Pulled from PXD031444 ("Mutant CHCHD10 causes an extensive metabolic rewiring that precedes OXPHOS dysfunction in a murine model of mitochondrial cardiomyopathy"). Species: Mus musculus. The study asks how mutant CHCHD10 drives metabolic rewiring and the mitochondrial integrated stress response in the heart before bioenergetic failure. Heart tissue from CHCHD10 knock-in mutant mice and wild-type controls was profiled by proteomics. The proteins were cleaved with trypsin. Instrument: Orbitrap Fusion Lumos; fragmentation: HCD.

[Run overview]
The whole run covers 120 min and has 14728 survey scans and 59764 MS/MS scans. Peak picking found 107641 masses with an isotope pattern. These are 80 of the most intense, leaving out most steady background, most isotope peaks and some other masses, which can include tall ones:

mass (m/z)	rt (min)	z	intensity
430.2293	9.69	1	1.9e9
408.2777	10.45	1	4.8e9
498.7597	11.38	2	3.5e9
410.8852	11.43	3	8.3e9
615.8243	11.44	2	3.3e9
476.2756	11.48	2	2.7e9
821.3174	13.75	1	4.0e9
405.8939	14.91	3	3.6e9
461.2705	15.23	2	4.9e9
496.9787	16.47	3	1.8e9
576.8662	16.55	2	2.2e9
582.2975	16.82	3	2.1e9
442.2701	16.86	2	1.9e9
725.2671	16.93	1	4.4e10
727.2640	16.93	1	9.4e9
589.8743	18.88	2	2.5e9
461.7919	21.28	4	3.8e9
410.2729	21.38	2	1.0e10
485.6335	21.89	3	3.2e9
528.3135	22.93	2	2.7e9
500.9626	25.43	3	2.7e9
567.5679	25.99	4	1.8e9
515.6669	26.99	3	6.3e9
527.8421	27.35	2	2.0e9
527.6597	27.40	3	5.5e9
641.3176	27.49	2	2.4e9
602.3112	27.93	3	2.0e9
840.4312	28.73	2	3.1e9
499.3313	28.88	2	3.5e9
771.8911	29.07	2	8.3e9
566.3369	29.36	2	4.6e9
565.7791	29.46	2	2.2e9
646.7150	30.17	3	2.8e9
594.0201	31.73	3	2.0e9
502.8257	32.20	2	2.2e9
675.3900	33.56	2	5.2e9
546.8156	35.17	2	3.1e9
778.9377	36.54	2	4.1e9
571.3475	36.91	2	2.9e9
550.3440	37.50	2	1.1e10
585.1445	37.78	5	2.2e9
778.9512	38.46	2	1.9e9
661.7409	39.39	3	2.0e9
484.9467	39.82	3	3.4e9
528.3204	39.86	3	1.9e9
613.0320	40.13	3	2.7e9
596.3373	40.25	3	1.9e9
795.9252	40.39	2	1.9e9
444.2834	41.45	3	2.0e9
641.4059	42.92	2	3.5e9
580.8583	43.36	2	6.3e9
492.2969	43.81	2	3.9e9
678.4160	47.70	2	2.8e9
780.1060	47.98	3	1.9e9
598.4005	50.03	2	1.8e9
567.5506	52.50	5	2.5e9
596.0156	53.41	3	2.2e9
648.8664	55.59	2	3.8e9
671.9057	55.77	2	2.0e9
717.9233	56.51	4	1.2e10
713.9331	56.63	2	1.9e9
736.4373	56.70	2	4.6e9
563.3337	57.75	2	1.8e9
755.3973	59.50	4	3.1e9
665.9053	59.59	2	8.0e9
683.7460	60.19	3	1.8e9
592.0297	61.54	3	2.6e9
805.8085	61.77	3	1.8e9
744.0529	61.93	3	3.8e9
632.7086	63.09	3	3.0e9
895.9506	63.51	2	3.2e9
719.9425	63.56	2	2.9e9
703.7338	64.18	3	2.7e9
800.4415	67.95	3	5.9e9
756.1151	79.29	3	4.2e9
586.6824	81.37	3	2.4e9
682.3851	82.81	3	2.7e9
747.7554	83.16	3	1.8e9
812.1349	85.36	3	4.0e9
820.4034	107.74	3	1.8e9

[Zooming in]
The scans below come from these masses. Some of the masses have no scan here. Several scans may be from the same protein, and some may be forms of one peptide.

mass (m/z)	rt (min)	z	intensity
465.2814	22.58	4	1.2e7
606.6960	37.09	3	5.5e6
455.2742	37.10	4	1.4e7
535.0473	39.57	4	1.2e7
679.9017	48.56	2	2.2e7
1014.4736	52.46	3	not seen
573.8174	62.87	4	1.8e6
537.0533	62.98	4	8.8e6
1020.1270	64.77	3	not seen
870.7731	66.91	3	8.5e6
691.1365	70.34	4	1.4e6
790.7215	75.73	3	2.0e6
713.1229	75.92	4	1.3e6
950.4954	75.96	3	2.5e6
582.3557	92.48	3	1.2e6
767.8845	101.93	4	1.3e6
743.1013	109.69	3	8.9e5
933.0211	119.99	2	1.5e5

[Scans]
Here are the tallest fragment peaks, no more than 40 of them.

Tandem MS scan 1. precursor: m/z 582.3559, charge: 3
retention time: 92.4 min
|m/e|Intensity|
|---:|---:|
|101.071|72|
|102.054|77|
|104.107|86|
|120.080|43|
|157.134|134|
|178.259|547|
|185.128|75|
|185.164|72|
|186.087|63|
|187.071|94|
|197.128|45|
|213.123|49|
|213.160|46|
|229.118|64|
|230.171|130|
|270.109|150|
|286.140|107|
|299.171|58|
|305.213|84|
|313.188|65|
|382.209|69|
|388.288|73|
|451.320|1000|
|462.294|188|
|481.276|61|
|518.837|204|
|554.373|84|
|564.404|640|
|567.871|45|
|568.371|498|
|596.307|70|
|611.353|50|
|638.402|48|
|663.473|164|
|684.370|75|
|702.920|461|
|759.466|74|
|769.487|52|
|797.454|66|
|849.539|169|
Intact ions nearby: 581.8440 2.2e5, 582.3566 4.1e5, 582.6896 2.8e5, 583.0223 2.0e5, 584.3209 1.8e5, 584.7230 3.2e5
Fragment assignments: 451.320 y1+ +K[TMTpro] | 564.404 y2+ +L | 663.473 y3+ +V | 849.539 y5+ +GE | 185.128 b2+ +AL | 313.188 b3+ +Q | 684.370 b7+ | 797.454 b8+ +I | 382.209 b4-H2O+ | 481.276 b5-H2O+ | 157.134 a2+ | 185.164 int IV-CO | 186.087 int GQ | 187.071 int GE | 213.160 int IV | 229.118 int EV | 286.140 int VGE | 299.171 int GQI | 101.071 Imm-Q | 102.054 Imm-E | 305.213 whole tag
Call: ALQSVGQIVGEVLK[TMTpro], very strong
Protein: 26S proteasome regulatory subunit 10B (Psmc6, P62334)

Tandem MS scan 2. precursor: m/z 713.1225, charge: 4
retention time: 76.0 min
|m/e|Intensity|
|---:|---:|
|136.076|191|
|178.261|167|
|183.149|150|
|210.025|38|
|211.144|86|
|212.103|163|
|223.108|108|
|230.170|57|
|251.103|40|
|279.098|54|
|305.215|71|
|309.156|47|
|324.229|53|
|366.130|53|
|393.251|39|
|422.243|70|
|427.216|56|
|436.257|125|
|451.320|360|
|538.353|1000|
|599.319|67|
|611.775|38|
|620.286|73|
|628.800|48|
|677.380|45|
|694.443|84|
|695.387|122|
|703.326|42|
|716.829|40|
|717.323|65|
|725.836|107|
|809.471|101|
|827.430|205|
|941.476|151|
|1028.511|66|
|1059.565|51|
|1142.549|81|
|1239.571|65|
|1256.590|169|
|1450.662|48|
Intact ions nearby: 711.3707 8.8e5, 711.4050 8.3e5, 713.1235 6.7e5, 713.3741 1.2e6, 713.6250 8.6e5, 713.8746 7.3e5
Fragment assignments: 451.320 y1+ +K[TMTpro] | 538.353 y2+ +S | 694.443 y4+ +GV | 809.471 y5+ +D | 1059.565 y7+ +SY | 436.257 b1+ +[TMTpro]-M | 599.319 b2+ +Y | 827.430 b4+ +DL | 941.476 b5+ +N | 1028.511 b6+ +S | 1142.549 b7+ +N | 1256.590 b8+ +N | 1239.571 b8-NH3+ | 1450.662 b10-NH3+ | 183.149 int PI-CO | 211.144 int PI | 212.103 int NP | 223.108 int SY-CO | 251.103 int SY | 279.098 int YD | 309.156 int PNP | 324.229 int PII | 366.130 int SYD | 422.243 int PNPI | 136.076 Imm-Y | 305.215 whole tag
Call: [TMTpro]-MYDLNSNNPNPIISYDGVSK[TMTpro], very strong
Protein: Target of rapamycin complex subunit LST8 (Mlst8, Q9DCJ1)

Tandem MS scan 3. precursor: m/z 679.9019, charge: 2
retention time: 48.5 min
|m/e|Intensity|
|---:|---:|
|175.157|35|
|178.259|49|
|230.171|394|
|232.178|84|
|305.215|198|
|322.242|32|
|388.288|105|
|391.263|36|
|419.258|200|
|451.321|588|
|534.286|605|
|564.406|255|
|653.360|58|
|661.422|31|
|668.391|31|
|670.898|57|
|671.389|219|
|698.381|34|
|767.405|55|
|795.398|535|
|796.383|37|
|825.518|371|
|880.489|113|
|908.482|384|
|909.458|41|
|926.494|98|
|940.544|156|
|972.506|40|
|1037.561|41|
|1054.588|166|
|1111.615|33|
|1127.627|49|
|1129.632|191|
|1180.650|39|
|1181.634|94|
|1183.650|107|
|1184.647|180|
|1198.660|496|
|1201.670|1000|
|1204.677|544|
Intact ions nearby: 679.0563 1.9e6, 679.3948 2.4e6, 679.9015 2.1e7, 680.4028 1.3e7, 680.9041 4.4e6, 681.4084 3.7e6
Fragment assignments: 451.321 y1+ +K[TMTpro] | 564.406 y2+ +I | 825.518 y5+ +GFG | 940.544 y6+ +D | 419.258 b1+ +[TMTpro]-N | 534.286 b2+ +D | 795.398 b5+ +GFG | 908.482 b6+ +I | 391.263 a1+ | 767.405 a5+ | 880.489 a6+ | 670.898 prec-H2O++ | 671.389 prec-NH3++ | 305.215 whole tag
Call: [TMTpro]-NDGFGIK[TMTpro], moderate / [TMTpro]-DNGFGIK[TMTpro], very weak
These differ by one swap of neighbours.

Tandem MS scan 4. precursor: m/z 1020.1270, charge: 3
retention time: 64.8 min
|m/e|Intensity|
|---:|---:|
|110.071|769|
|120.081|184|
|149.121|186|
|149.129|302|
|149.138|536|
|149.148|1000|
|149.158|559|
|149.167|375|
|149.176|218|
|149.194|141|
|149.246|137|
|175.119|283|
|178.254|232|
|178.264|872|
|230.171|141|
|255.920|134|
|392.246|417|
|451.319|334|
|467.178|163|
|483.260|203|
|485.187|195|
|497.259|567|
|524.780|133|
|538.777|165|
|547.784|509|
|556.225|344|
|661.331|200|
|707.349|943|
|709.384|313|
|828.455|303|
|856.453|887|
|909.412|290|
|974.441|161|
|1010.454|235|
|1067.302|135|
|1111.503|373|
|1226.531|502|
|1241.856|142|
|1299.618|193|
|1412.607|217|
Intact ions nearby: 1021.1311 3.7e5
Fragment assignments: 175.119 y1+ +R | 707.349 y6+ | 909.412 y8+ +SD | 1010.454 y9+ +T | 1111.503 y10+ +T | 1226.531 y11+ +D | 1412.607 y12+ +W | 392.246 b1+ +[TMTpro]-S | 709.384 b4+ +PYG | 856.453 b5+ +F | 497.259 b6++ +H | 547.784 b7++ +T | 974.441 b14++ | 538.777 b7-H2O++ | 661.331 b10-H2O++ | 828.455 a5+ | 110.071 Imm-H | 120.081 Imm-F
Call: [TMTpro]-SPYGFHTASSC[Carbamidomethyl]FWDTTSDGTC[Carbamidomethyl]TIR, very strong
Protein: Dynein light chain Tctex-type 3 (Dynlt3, P56387)

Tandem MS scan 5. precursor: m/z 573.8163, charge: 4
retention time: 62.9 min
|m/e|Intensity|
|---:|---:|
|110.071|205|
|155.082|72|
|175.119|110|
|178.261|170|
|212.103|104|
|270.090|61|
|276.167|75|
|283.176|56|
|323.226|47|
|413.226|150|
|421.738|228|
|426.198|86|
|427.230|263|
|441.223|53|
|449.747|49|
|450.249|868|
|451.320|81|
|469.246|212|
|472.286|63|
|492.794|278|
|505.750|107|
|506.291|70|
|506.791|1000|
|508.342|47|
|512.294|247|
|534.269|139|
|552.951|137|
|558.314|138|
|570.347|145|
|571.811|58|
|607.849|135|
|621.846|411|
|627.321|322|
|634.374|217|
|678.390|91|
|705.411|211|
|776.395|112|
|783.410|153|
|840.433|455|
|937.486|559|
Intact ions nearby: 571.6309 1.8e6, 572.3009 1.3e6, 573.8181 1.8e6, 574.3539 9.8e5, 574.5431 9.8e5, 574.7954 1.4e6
Fragment assignments: 175.119 y1+ +R | 276.167 y2+ +T | 413.226 y3+ +H | 512.294 y4+ +V | 627.321 y5+ +D | 783.410 y7+ +GV | 840.433 y8+ +G | 937.486 y9+ +P | 469.246 y9++ | 634.374 b3+ +[TMTpro]-TID | 705.411 b4+ +A | 421.738 b5++ +H | 450.249 b6++ +G | 506.791 b7++ +L | 621.846 b9++ +MV | 678.390 b10++ +L | 155.082 int PG | 212.103 int PGG | 426.198 int PGGVD | 110.071 Imm-H
Call: [TMTpro]-TIDAHGLMVLPGGVDVHTR, very strong
Protein: Dihydropyrimidinase-related protein 4 (Dpysl4, O35098)

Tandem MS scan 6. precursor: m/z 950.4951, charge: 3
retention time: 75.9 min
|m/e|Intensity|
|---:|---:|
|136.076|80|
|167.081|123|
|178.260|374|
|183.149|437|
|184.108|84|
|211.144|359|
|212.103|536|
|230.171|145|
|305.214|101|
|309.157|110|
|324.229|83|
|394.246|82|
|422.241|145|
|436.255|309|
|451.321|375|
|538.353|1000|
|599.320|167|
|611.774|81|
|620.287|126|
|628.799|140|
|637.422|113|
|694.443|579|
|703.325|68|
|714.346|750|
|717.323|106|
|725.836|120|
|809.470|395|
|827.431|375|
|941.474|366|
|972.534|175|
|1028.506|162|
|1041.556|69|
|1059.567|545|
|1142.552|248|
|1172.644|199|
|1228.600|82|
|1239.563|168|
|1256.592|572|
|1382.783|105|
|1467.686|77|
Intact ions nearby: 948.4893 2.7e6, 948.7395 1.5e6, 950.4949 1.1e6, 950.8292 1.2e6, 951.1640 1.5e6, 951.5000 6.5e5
The same neutral mass as scan 2, at another charge and at about the same time. The peaks in common include that scan's b6+, b7+, b8+, y1+, y2+, y4+, y5+ and y7+.
Fragment assignments: 451.321 y1+ +K[TMTpro] | 538.353 y2+ +S | 637.422 y3+ +V | 694.443 y4+ +G | 809.470 y5+ +D | 972.534 y6+ +Y | 1059.567 y7+ +S | 1172.644 y8+ +I | 1382.783 y10+ +PI | 436.255 b1+ +[TMTpro]-M | 599.320 b2+ +Y | 714.346 b3+ +D | 827.431 b4+ +L | 941.474 b5+ +N | 1028.506 b6+ +S | 1142.552 b7+ +N | 1256.592 b8+ +N | 1467.686 b10+ +PN | 1041.556 y7-H2O+ | 1239.563 b8-NH3+ | 1228.600 a8+ | 183.149 int PI-CO | 184.108 int NP-CO | 211.144 int PI | 212.103 int NP | 309.157 int PNP | 324.229 int PII | 422.241 int PNPI | 136.076 Imm-Y | 305.214 whole tag
Call: [TMTpro]-MYDLNSNNPNPIISYDGVSK[TMTpro], very strong
Protein: Target of rapamycin complex subunit LST8 (Mlst8, Q9DCJ1)

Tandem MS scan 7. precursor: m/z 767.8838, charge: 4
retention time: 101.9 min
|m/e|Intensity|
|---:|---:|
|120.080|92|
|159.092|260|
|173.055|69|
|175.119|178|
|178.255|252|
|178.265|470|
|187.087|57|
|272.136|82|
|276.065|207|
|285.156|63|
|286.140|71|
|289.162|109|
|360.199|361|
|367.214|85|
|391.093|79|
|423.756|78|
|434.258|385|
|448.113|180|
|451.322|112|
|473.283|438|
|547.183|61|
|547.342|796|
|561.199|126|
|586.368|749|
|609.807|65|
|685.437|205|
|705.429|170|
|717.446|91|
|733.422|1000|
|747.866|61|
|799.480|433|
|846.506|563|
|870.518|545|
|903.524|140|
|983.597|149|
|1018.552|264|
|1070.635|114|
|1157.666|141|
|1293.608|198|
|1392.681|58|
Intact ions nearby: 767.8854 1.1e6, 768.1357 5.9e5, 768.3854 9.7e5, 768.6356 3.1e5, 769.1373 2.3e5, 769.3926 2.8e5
Fragment assignments: 175.119 y1+ +R | 289.162 y2+ +N | 360.199 y3+ +A | 473.283 y4+ +L | 586.368 y5+ +L | 685.437 y6+ +V | 799.480 y7+ +N | 870.518 y8+ +A | 983.597 y9+ +L | 1070.635 y10+ +S | 1157.666 y11+ +S | 434.258 b1+ +[TMTpro]-E | 547.342 b2+ +L | 733.422 b3+ +W | 846.506 b4+ +L | 903.524 b5+ +G | 1018.552 b6+ +D | 1293.608 b8+ +C[Carbamidomethyl]D | 1392.681 b9+ +V | 272.136 y2-NH3+ | 705.429 a3+ | 173.055 int GD | 276.065 int DC[Carbamidomethyl] | 285.156 int ANV | 286.140 int LGD | 391.093 int DC[Carbamidomethyl]D | 448.113 int GDC[Carbamidomethyl]D | 159.092 Imm-W
Call: [TMTpro]-ELWLGDC[Carbamidomethyl]DVTNSGC[Carbamidomethyl]SSLANVLLANR, very strong
Protein: Ribonuclease inhibitor (Rnh1, Q91VI7)

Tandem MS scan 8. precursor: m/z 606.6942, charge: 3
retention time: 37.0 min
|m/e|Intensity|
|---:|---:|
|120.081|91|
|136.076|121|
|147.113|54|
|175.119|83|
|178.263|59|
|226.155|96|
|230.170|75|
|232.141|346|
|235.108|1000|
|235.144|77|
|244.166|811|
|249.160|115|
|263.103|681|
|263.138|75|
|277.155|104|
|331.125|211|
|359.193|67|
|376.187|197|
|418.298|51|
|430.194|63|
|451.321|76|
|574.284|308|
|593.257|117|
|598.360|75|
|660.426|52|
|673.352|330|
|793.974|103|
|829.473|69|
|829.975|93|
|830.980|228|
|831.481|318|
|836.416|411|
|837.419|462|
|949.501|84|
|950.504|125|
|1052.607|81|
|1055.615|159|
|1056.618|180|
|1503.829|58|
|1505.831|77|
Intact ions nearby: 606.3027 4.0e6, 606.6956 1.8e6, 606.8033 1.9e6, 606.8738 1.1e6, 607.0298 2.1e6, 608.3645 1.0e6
Fragment assignments: 175.119 y1+ +R | 232.141 y2+ +G | 418.298 b1+ +[TMTpro]-L | 660.426 b3+ +LE | 793.974 b8++
Call: [TMTpro]-LLEHK[TMTpro]EIDGR, strong
Protein: 26S proteasome regulatory subunit 10B (Psmc6, P62334)

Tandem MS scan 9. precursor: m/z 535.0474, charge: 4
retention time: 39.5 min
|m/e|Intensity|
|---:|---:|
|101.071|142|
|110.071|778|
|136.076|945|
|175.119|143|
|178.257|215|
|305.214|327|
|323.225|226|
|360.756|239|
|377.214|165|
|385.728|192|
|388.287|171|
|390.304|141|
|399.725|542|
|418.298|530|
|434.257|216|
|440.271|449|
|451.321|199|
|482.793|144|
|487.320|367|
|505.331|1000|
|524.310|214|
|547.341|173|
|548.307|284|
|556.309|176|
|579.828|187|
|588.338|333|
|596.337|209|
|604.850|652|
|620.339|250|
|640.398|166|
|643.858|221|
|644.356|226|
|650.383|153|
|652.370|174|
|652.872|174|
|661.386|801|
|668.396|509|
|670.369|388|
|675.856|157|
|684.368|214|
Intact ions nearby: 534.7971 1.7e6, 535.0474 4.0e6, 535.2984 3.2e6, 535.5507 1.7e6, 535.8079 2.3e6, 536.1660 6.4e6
Fragment assignments: 451.321 y1+ +K[TMTpro] | 440.271 y5++ | 548.307 y7++ +TD | 604.850 y8++ +L | 670.369 y9++ +M | 434.257 b1+ +[TMTpro]-E | 547.341 b2+ +L | 661.386 b3+ +N | 399.725 b4++ +H | 596.337 y8-NH3++ | 644.356 b3-NH3+ | 110.071 Imm-H | 305.214 whole tag
Call: [TMTpro]-ELNHMLTDTGNRK[TMTpro], very strong
Protein: Protein S100-A16 (S100a16, Q9D708)

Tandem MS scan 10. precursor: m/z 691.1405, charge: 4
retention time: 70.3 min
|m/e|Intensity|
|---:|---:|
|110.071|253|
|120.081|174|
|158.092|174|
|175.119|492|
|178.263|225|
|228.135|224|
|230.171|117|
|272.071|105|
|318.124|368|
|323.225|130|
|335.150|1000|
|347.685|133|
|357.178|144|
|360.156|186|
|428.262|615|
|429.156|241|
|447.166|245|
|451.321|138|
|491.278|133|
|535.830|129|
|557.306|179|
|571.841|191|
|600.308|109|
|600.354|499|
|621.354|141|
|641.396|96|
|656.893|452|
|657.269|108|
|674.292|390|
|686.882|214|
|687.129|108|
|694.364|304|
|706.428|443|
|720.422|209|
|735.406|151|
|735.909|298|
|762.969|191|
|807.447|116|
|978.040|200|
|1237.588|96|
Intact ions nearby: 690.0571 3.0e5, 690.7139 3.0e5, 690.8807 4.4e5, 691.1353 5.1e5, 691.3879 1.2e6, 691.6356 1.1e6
Fragment assignments: 175.119 y1+ +R | 428.262 y4+ +PGV | 557.306 y5+ +E | 694.364 y6+ +H | 347.685 y6++ | 807.447 y7+ +L | 1237.588 y11+ | 491.278 b2+ +[TMTpro]-AD | 535.830 b4++ +FK[TMTpro] | 600.354 b5++ +E | 656.893 b6++ +L | 706.428 b7++ +V | 762.969 b8++ +L | 978.040 b12++ | 158.092 y1-NH3+ | 686.882 prec-NH3++++ | 110.071 Imm-H | 120.081 Imm-F | 687.129 prec-NH3++++ iso1
Call: [TMTpro]-ADFK[TMTpro]ELVLSNNDLHEPGVR, strong
Protein: Ribonuclease inhibitor (Rnh1, Q91VI7)

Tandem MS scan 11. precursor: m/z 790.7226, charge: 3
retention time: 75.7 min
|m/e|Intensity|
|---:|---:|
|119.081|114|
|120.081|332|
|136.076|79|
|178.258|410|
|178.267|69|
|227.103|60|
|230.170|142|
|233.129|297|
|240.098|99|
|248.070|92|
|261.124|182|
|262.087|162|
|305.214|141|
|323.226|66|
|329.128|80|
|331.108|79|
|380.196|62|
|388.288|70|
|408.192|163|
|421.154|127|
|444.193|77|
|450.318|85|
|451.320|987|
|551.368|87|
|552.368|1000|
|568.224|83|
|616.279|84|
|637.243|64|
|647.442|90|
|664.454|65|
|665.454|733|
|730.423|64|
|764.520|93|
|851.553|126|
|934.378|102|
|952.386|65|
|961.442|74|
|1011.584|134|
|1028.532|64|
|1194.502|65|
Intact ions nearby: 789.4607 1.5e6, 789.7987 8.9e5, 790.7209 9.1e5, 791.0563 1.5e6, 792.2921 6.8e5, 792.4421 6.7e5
Fragment assignments: 451.320 y1+ +K[TMTpro] | 552.368 y2+ +T | 665.454 y3+ +L | 764.520 y4+ +V | 851.553 y5+ +S | 1011.584 y6+ +C[Carbamidomethyl] | 262.087 b2+ +TC[Carbamidomethyl] | 952.386 b9+ | 647.442 y3-H2O+ | 331.108 b3-H2O+ | 444.193 b4-H2O+ | 616.279 b6-H2O+ | 934.378 b9-H2O+ | 1194.502 b11-H2O+ | 233.129 int PY-CO | 248.070 int C[Carbamidomethyl]S | 261.124 int PY | 408.192 int PYF | 421.154 int C[Carbamidomethyl]PY | 568.224 int C[Carbamidomethyl]PYF | 120.081 Imm-F | 136.076 Imm-Y | 305.214 whole tag
Call: TC[Carbamidomethyl]SLTAASC[Carbamidomethyl]PYFC[Carbamidomethyl]SVLTK[TMTpro], strong
Protein: Ribonuclease inhibitor (Rnh1, Q91VI7)

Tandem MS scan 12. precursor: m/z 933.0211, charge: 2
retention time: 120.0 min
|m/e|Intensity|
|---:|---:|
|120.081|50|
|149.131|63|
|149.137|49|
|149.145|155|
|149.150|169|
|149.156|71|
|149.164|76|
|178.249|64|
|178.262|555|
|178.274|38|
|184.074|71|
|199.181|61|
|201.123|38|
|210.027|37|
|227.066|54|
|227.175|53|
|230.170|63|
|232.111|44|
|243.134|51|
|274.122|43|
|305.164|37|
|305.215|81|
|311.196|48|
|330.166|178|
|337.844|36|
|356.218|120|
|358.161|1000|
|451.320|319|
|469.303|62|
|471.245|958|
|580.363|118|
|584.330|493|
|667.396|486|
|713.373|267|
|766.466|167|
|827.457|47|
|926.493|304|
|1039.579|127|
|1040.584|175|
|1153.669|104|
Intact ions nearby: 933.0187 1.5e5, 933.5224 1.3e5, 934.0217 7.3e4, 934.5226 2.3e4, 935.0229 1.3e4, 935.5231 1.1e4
Fragment assignments: 451.320 y1+ +K[TMTpro] | 580.363 y2+ +E | 667.396 y3+ +S | 766.466 y4+ +V | 926.493 y5+ +C[Carbamidomethyl] | 1039.579 y6+ +L | 358.161 b3+ +[Acetyl]-SDI | 471.245 b4+ +L | 584.330 b5+ +L | 713.373 b6+ +E | 227.066 b2-H2O+ | 330.166 a3+ | 199.181 int IL-CO | 227.175 int IL | 243.134 int LE | 274.122 int LC[Carbamidomethyl] | 356.218 int LLE | 469.303 int ILLE | 305.215 whole tag
Call: [Acetyl]-SDILLELLC[Carbamidomethyl]VSEK[TMTpro], very strong
Protein: Inositol polyphosphate 1-phosphatase (Inpp1, P49442)

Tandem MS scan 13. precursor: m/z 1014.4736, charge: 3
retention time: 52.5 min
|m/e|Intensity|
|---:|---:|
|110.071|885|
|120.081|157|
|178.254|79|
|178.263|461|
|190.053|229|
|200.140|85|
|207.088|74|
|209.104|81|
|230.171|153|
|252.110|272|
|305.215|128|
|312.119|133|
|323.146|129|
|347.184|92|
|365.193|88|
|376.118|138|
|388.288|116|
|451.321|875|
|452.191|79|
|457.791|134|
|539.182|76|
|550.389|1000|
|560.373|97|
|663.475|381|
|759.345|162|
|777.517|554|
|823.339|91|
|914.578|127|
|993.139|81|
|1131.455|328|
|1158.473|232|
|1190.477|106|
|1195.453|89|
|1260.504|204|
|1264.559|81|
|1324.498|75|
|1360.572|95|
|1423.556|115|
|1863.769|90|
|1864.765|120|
Fragment assignments: 451.321 y1+ +K[TMTpro] | 550.389 y2+ +V | 663.475 y3+ +I | 777.517 y4+ +N | 914.578 y5+ +H | 457.791 y5++ | 190.053 b1+ +[Acetyl]-M[Oxidation] | 376.118 b3+ +EG | 539.182 b4+ +Y | 823.339 b6+ +QR | 1195.453 b9+ +PC[Carbamidomethyl]D | 1324.498 b10+ +E | 1423.556 b11+ +V | 312.119 b3-CH4SO+ | 759.345 b6-CH4SO+ | 452.191 b7-NH3++ | 1131.455 b9-CH4SO+ | 1260.504 b10-CH4SO+ | 1863.769 b16-CH4SO+ | 993.139 prec-CH4SO+++ | 209.104 int AH | 252.110 int HN | 323.146 int AHN | 365.193 int HNI | 110.071 Imm-H | 120.081 Imm-F | 305.215 whole tag | 1864.765 b16-CH4SO+ iso1
Call: [Acetyl]-M[Oxidation]EGYQRPC[Carbamidomethyl]DEVGFNADEAHNIVK[TMTpro], very strong
Protein: Dynein light chain Tctex-type 3 (Dynlt3, P56387)

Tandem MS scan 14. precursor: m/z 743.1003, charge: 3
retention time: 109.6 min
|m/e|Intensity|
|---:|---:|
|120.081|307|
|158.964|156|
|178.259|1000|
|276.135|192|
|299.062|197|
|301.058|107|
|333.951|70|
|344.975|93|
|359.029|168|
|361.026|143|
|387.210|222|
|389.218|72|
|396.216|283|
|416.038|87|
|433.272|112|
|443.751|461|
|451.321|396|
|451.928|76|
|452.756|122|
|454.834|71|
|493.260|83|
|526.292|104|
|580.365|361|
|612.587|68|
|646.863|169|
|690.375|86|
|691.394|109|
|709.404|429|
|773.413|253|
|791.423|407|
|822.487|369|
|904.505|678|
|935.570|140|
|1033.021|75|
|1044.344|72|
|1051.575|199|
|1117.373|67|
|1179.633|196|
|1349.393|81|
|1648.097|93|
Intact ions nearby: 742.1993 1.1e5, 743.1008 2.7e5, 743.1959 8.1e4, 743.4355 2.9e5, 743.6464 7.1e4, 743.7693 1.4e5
Fragment assignments: 451.321 y1+ +K[TMTpro] | 580.365 y2+ +E | 709.404 y3+ +E | 822.487 y4+ +I | 935.570 y5+ +L | 433.272 b1+ +[TMTpro]-Q | 690.375 b3+ +QE | 791.423 b4+ +T | 904.505 b5+ +L | 1051.575 b6+ +F | 1179.633 b7+ +Q | 691.394 y3-H2O+ | 773.413 b4-H2O+ | 276.135 int FQ | 389.218 int LFQ | 120.081 Imm-F
Call: [TMTpro]-QQETLFQLLIEEK[TMTpro], very strong
Protein: Inositol polyphosphate 1-phosphatase (Inpp1, P49442)

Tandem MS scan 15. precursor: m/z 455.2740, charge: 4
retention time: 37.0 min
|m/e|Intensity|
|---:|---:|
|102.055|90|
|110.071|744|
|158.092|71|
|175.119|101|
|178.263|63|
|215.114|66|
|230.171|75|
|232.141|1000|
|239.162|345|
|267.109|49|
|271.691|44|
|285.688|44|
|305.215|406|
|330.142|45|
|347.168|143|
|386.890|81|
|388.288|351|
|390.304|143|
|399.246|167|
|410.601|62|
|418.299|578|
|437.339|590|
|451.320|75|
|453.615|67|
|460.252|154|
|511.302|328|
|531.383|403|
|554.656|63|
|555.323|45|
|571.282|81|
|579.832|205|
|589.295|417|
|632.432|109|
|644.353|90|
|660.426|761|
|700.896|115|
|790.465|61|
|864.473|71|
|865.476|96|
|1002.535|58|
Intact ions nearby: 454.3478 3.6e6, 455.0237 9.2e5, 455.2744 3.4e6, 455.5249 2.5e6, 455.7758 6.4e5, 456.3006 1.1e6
The same neutral mass as scan 8, in a different charge state and at about the same time. Recurring here: scan 8's b1+, b3+, y1+ and y2+.
Fragment assignments: 175.119 y1+ +R | 232.141 y2+ +G | 347.168 y3+ +D | 460.252 y4+ +I | 589.295 y5+ +E | 511.302 y6++ +K[TMTpro] | 579.832 y7++ +H | 386.890 y7+++ | 644.353 y8++ +E | 700.896 y9++ +L | 418.299 b1+ +[TMTpro]-L | 531.383 b2+ +L | 660.426 b3+ +E | 399.246 b4++ +H | 410.601 b5+++ +K[TMTpro] | 453.615 b6+++ +E | 158.092 y1-NH3+ | 215.114 y2-NH3+ | 330.142 y3-NH3+ | 571.282 y5-H2O+ | 390.304 a1+ | 632.432 a3+ | 267.109 int EH | 790.465 int K[TMTpro]EID | 102.055 Imm-E | 110.071 Imm-H | 305.215 whole tag
Call: [TMTpro]-LLEHK[TMTpro]EIDGR, very strong
Protein: 26S proteasome regulatory subunit 10B (Psmc6, P62334)

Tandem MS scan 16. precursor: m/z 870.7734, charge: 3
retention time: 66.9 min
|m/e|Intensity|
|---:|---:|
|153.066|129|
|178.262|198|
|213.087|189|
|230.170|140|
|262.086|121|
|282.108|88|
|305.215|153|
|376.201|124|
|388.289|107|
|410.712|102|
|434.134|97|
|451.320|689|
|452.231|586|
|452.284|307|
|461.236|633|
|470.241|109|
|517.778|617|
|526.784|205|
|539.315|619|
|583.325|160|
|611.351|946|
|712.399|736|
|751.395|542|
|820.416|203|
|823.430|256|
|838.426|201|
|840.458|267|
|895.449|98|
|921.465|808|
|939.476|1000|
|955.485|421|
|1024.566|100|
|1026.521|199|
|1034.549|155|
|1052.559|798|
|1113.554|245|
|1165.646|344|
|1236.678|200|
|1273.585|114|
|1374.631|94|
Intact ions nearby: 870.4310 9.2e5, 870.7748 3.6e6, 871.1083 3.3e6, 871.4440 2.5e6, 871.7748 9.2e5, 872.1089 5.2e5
Fragment assignments: 451.320 y1+ +K[TMTpro] | 611.351 y2+ +C[Carbamidomethyl] | 712.399 y3+ +T | 840.458 y4+ +Q | 955.485 y5+ +D | 1026.521 y6+ +A | 1113.554 y7+ +S | 1273.585 y8+ +C[Carbamidomethyl] | 1374.631 y9+ +T | 452.284 b1+ +[TMTpro]-F | 539.315 b2+ +S | 751.395 b4+ +PD | 838.426 b5+ +S | 939.476 b6+ +T | 1052.559 b7+ +L | 1165.646 b8+ +L | 1236.678 b9+ +A | 823.430 y4-NH3+ | 820.416 b5-H2O+ | 921.465 b6-H2O+ | 1034.549 b7-H2O+ | 1024.566 a7+ | 213.087 int PD | 262.086 int TC[Carbamidomethyl] | 434.134 int C[Carbamidomethyl]SAD | 305.215 whole tag
Call: [TMTpro]-FSPDSTLLATC[Carbamidomethyl]SADQTC[Carbamidomethyl]K[TMTpro], very strong
Protein: Target of rapamycin complex subunit LST8 (Mlst8, Q9DCJ1)

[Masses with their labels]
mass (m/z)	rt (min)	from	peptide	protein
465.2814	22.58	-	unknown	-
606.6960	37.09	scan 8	[TMTpro]-LLEHK[TMTpro]EIDGR	Psmc6
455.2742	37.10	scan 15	[TMTpro]-LLEHK[TMTpro]EIDGR	Psmc6
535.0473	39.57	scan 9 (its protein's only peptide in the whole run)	[TMTpro]-ELNHMLTDTGNRK[TMTpro]	S100a16 (rests on one peptide)
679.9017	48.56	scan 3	[TMTpro]-NDGFGIK[TMTpro] (uncertain)	-
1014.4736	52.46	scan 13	[Acetyl]-M[Oxidation]EGYQRPC[Carbamidomethyl]DEVGFNADEAHNIVK[TMTpro]	Dynlt3
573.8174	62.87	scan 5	[TMTpro]-TIDAHGLMVLPGGVDVHTR	Dpysl4
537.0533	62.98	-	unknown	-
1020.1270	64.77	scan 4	[TMTpro]-SPYGFHTASSC[Carbamidomethyl]FWDTTSDGTC[Carbamidomethyl]TIR	Dynlt3
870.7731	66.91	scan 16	[TMTpro]-FSPDSTLLATC[Carbamidomethyl]SADQTC[Carbamidomethyl]K[TMTpro]	Mlst8
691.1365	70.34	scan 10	[TMTpro]-ADFK[TMTpro]ELVLSNNDLHEPGVR	Rnh1
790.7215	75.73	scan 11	TC[Carbamidomethyl]SLTAASC[Carbamidomethyl]PYFC[Carbamidomethyl]SVLTK[TMTpro]	Rnh1
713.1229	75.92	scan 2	[TMTpro]-MYDLNSNNPNPIISYDGVSK[TMTpro]	Mlst8
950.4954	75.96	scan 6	[TMTpro]-MYDLNSNNPNPIISYDGVSK[TMTpro]	Mlst8
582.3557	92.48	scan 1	ALQSVGQIVGEVLK[TMTpro]	Psmc6
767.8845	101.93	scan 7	[TMTpro]-ELWLGDC[Carbamidomethyl]DVTNSGC[Carbamidomethyl]SSLANVLLANR	Rnh1
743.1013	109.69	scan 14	[TMTpro]-QQETLFQLLIEEK[TMTpro]	Inpp1
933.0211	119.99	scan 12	[Acetyl]-SDILLELLC[Carbamidomethyl]VSEK[TMTpro]	Inpp1

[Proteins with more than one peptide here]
- Scans 1, 8 and 15: 2 peptides of 26S proteasome regulatory subunit 10B (Psmc6, P62334). These scans cover residues 16-25 and 49-62 of its 389 residues.
- Scans 2, 6 and 16: 2 peptides of Target of rapamycin complex subunit LST8 (Mlst8, Q9DCJ1). These scans cover residues 67-86 and 228-245 of its 326 residues.
- Scans 4 and 13: 2 peptides of Dynein light chain Tctex-type 3 (Dynlt3, P56387). These scans cover residues 1-23 and 74-97 of its 116 residues.
- Scans 7, 10 and 11: 3 peptides of Ribonuclease inhibitor (Rnh1, Q91VI7). These scans cover residues 165-183, 317-334 and 369-393 of its 456 residues.
- Scans 12 and 14: 2 peptides of Inositol polyphosphate 1-phosphatase (Inpp1, P49442). These scans cover residues 2-14 and 24-36 of its 396 residues.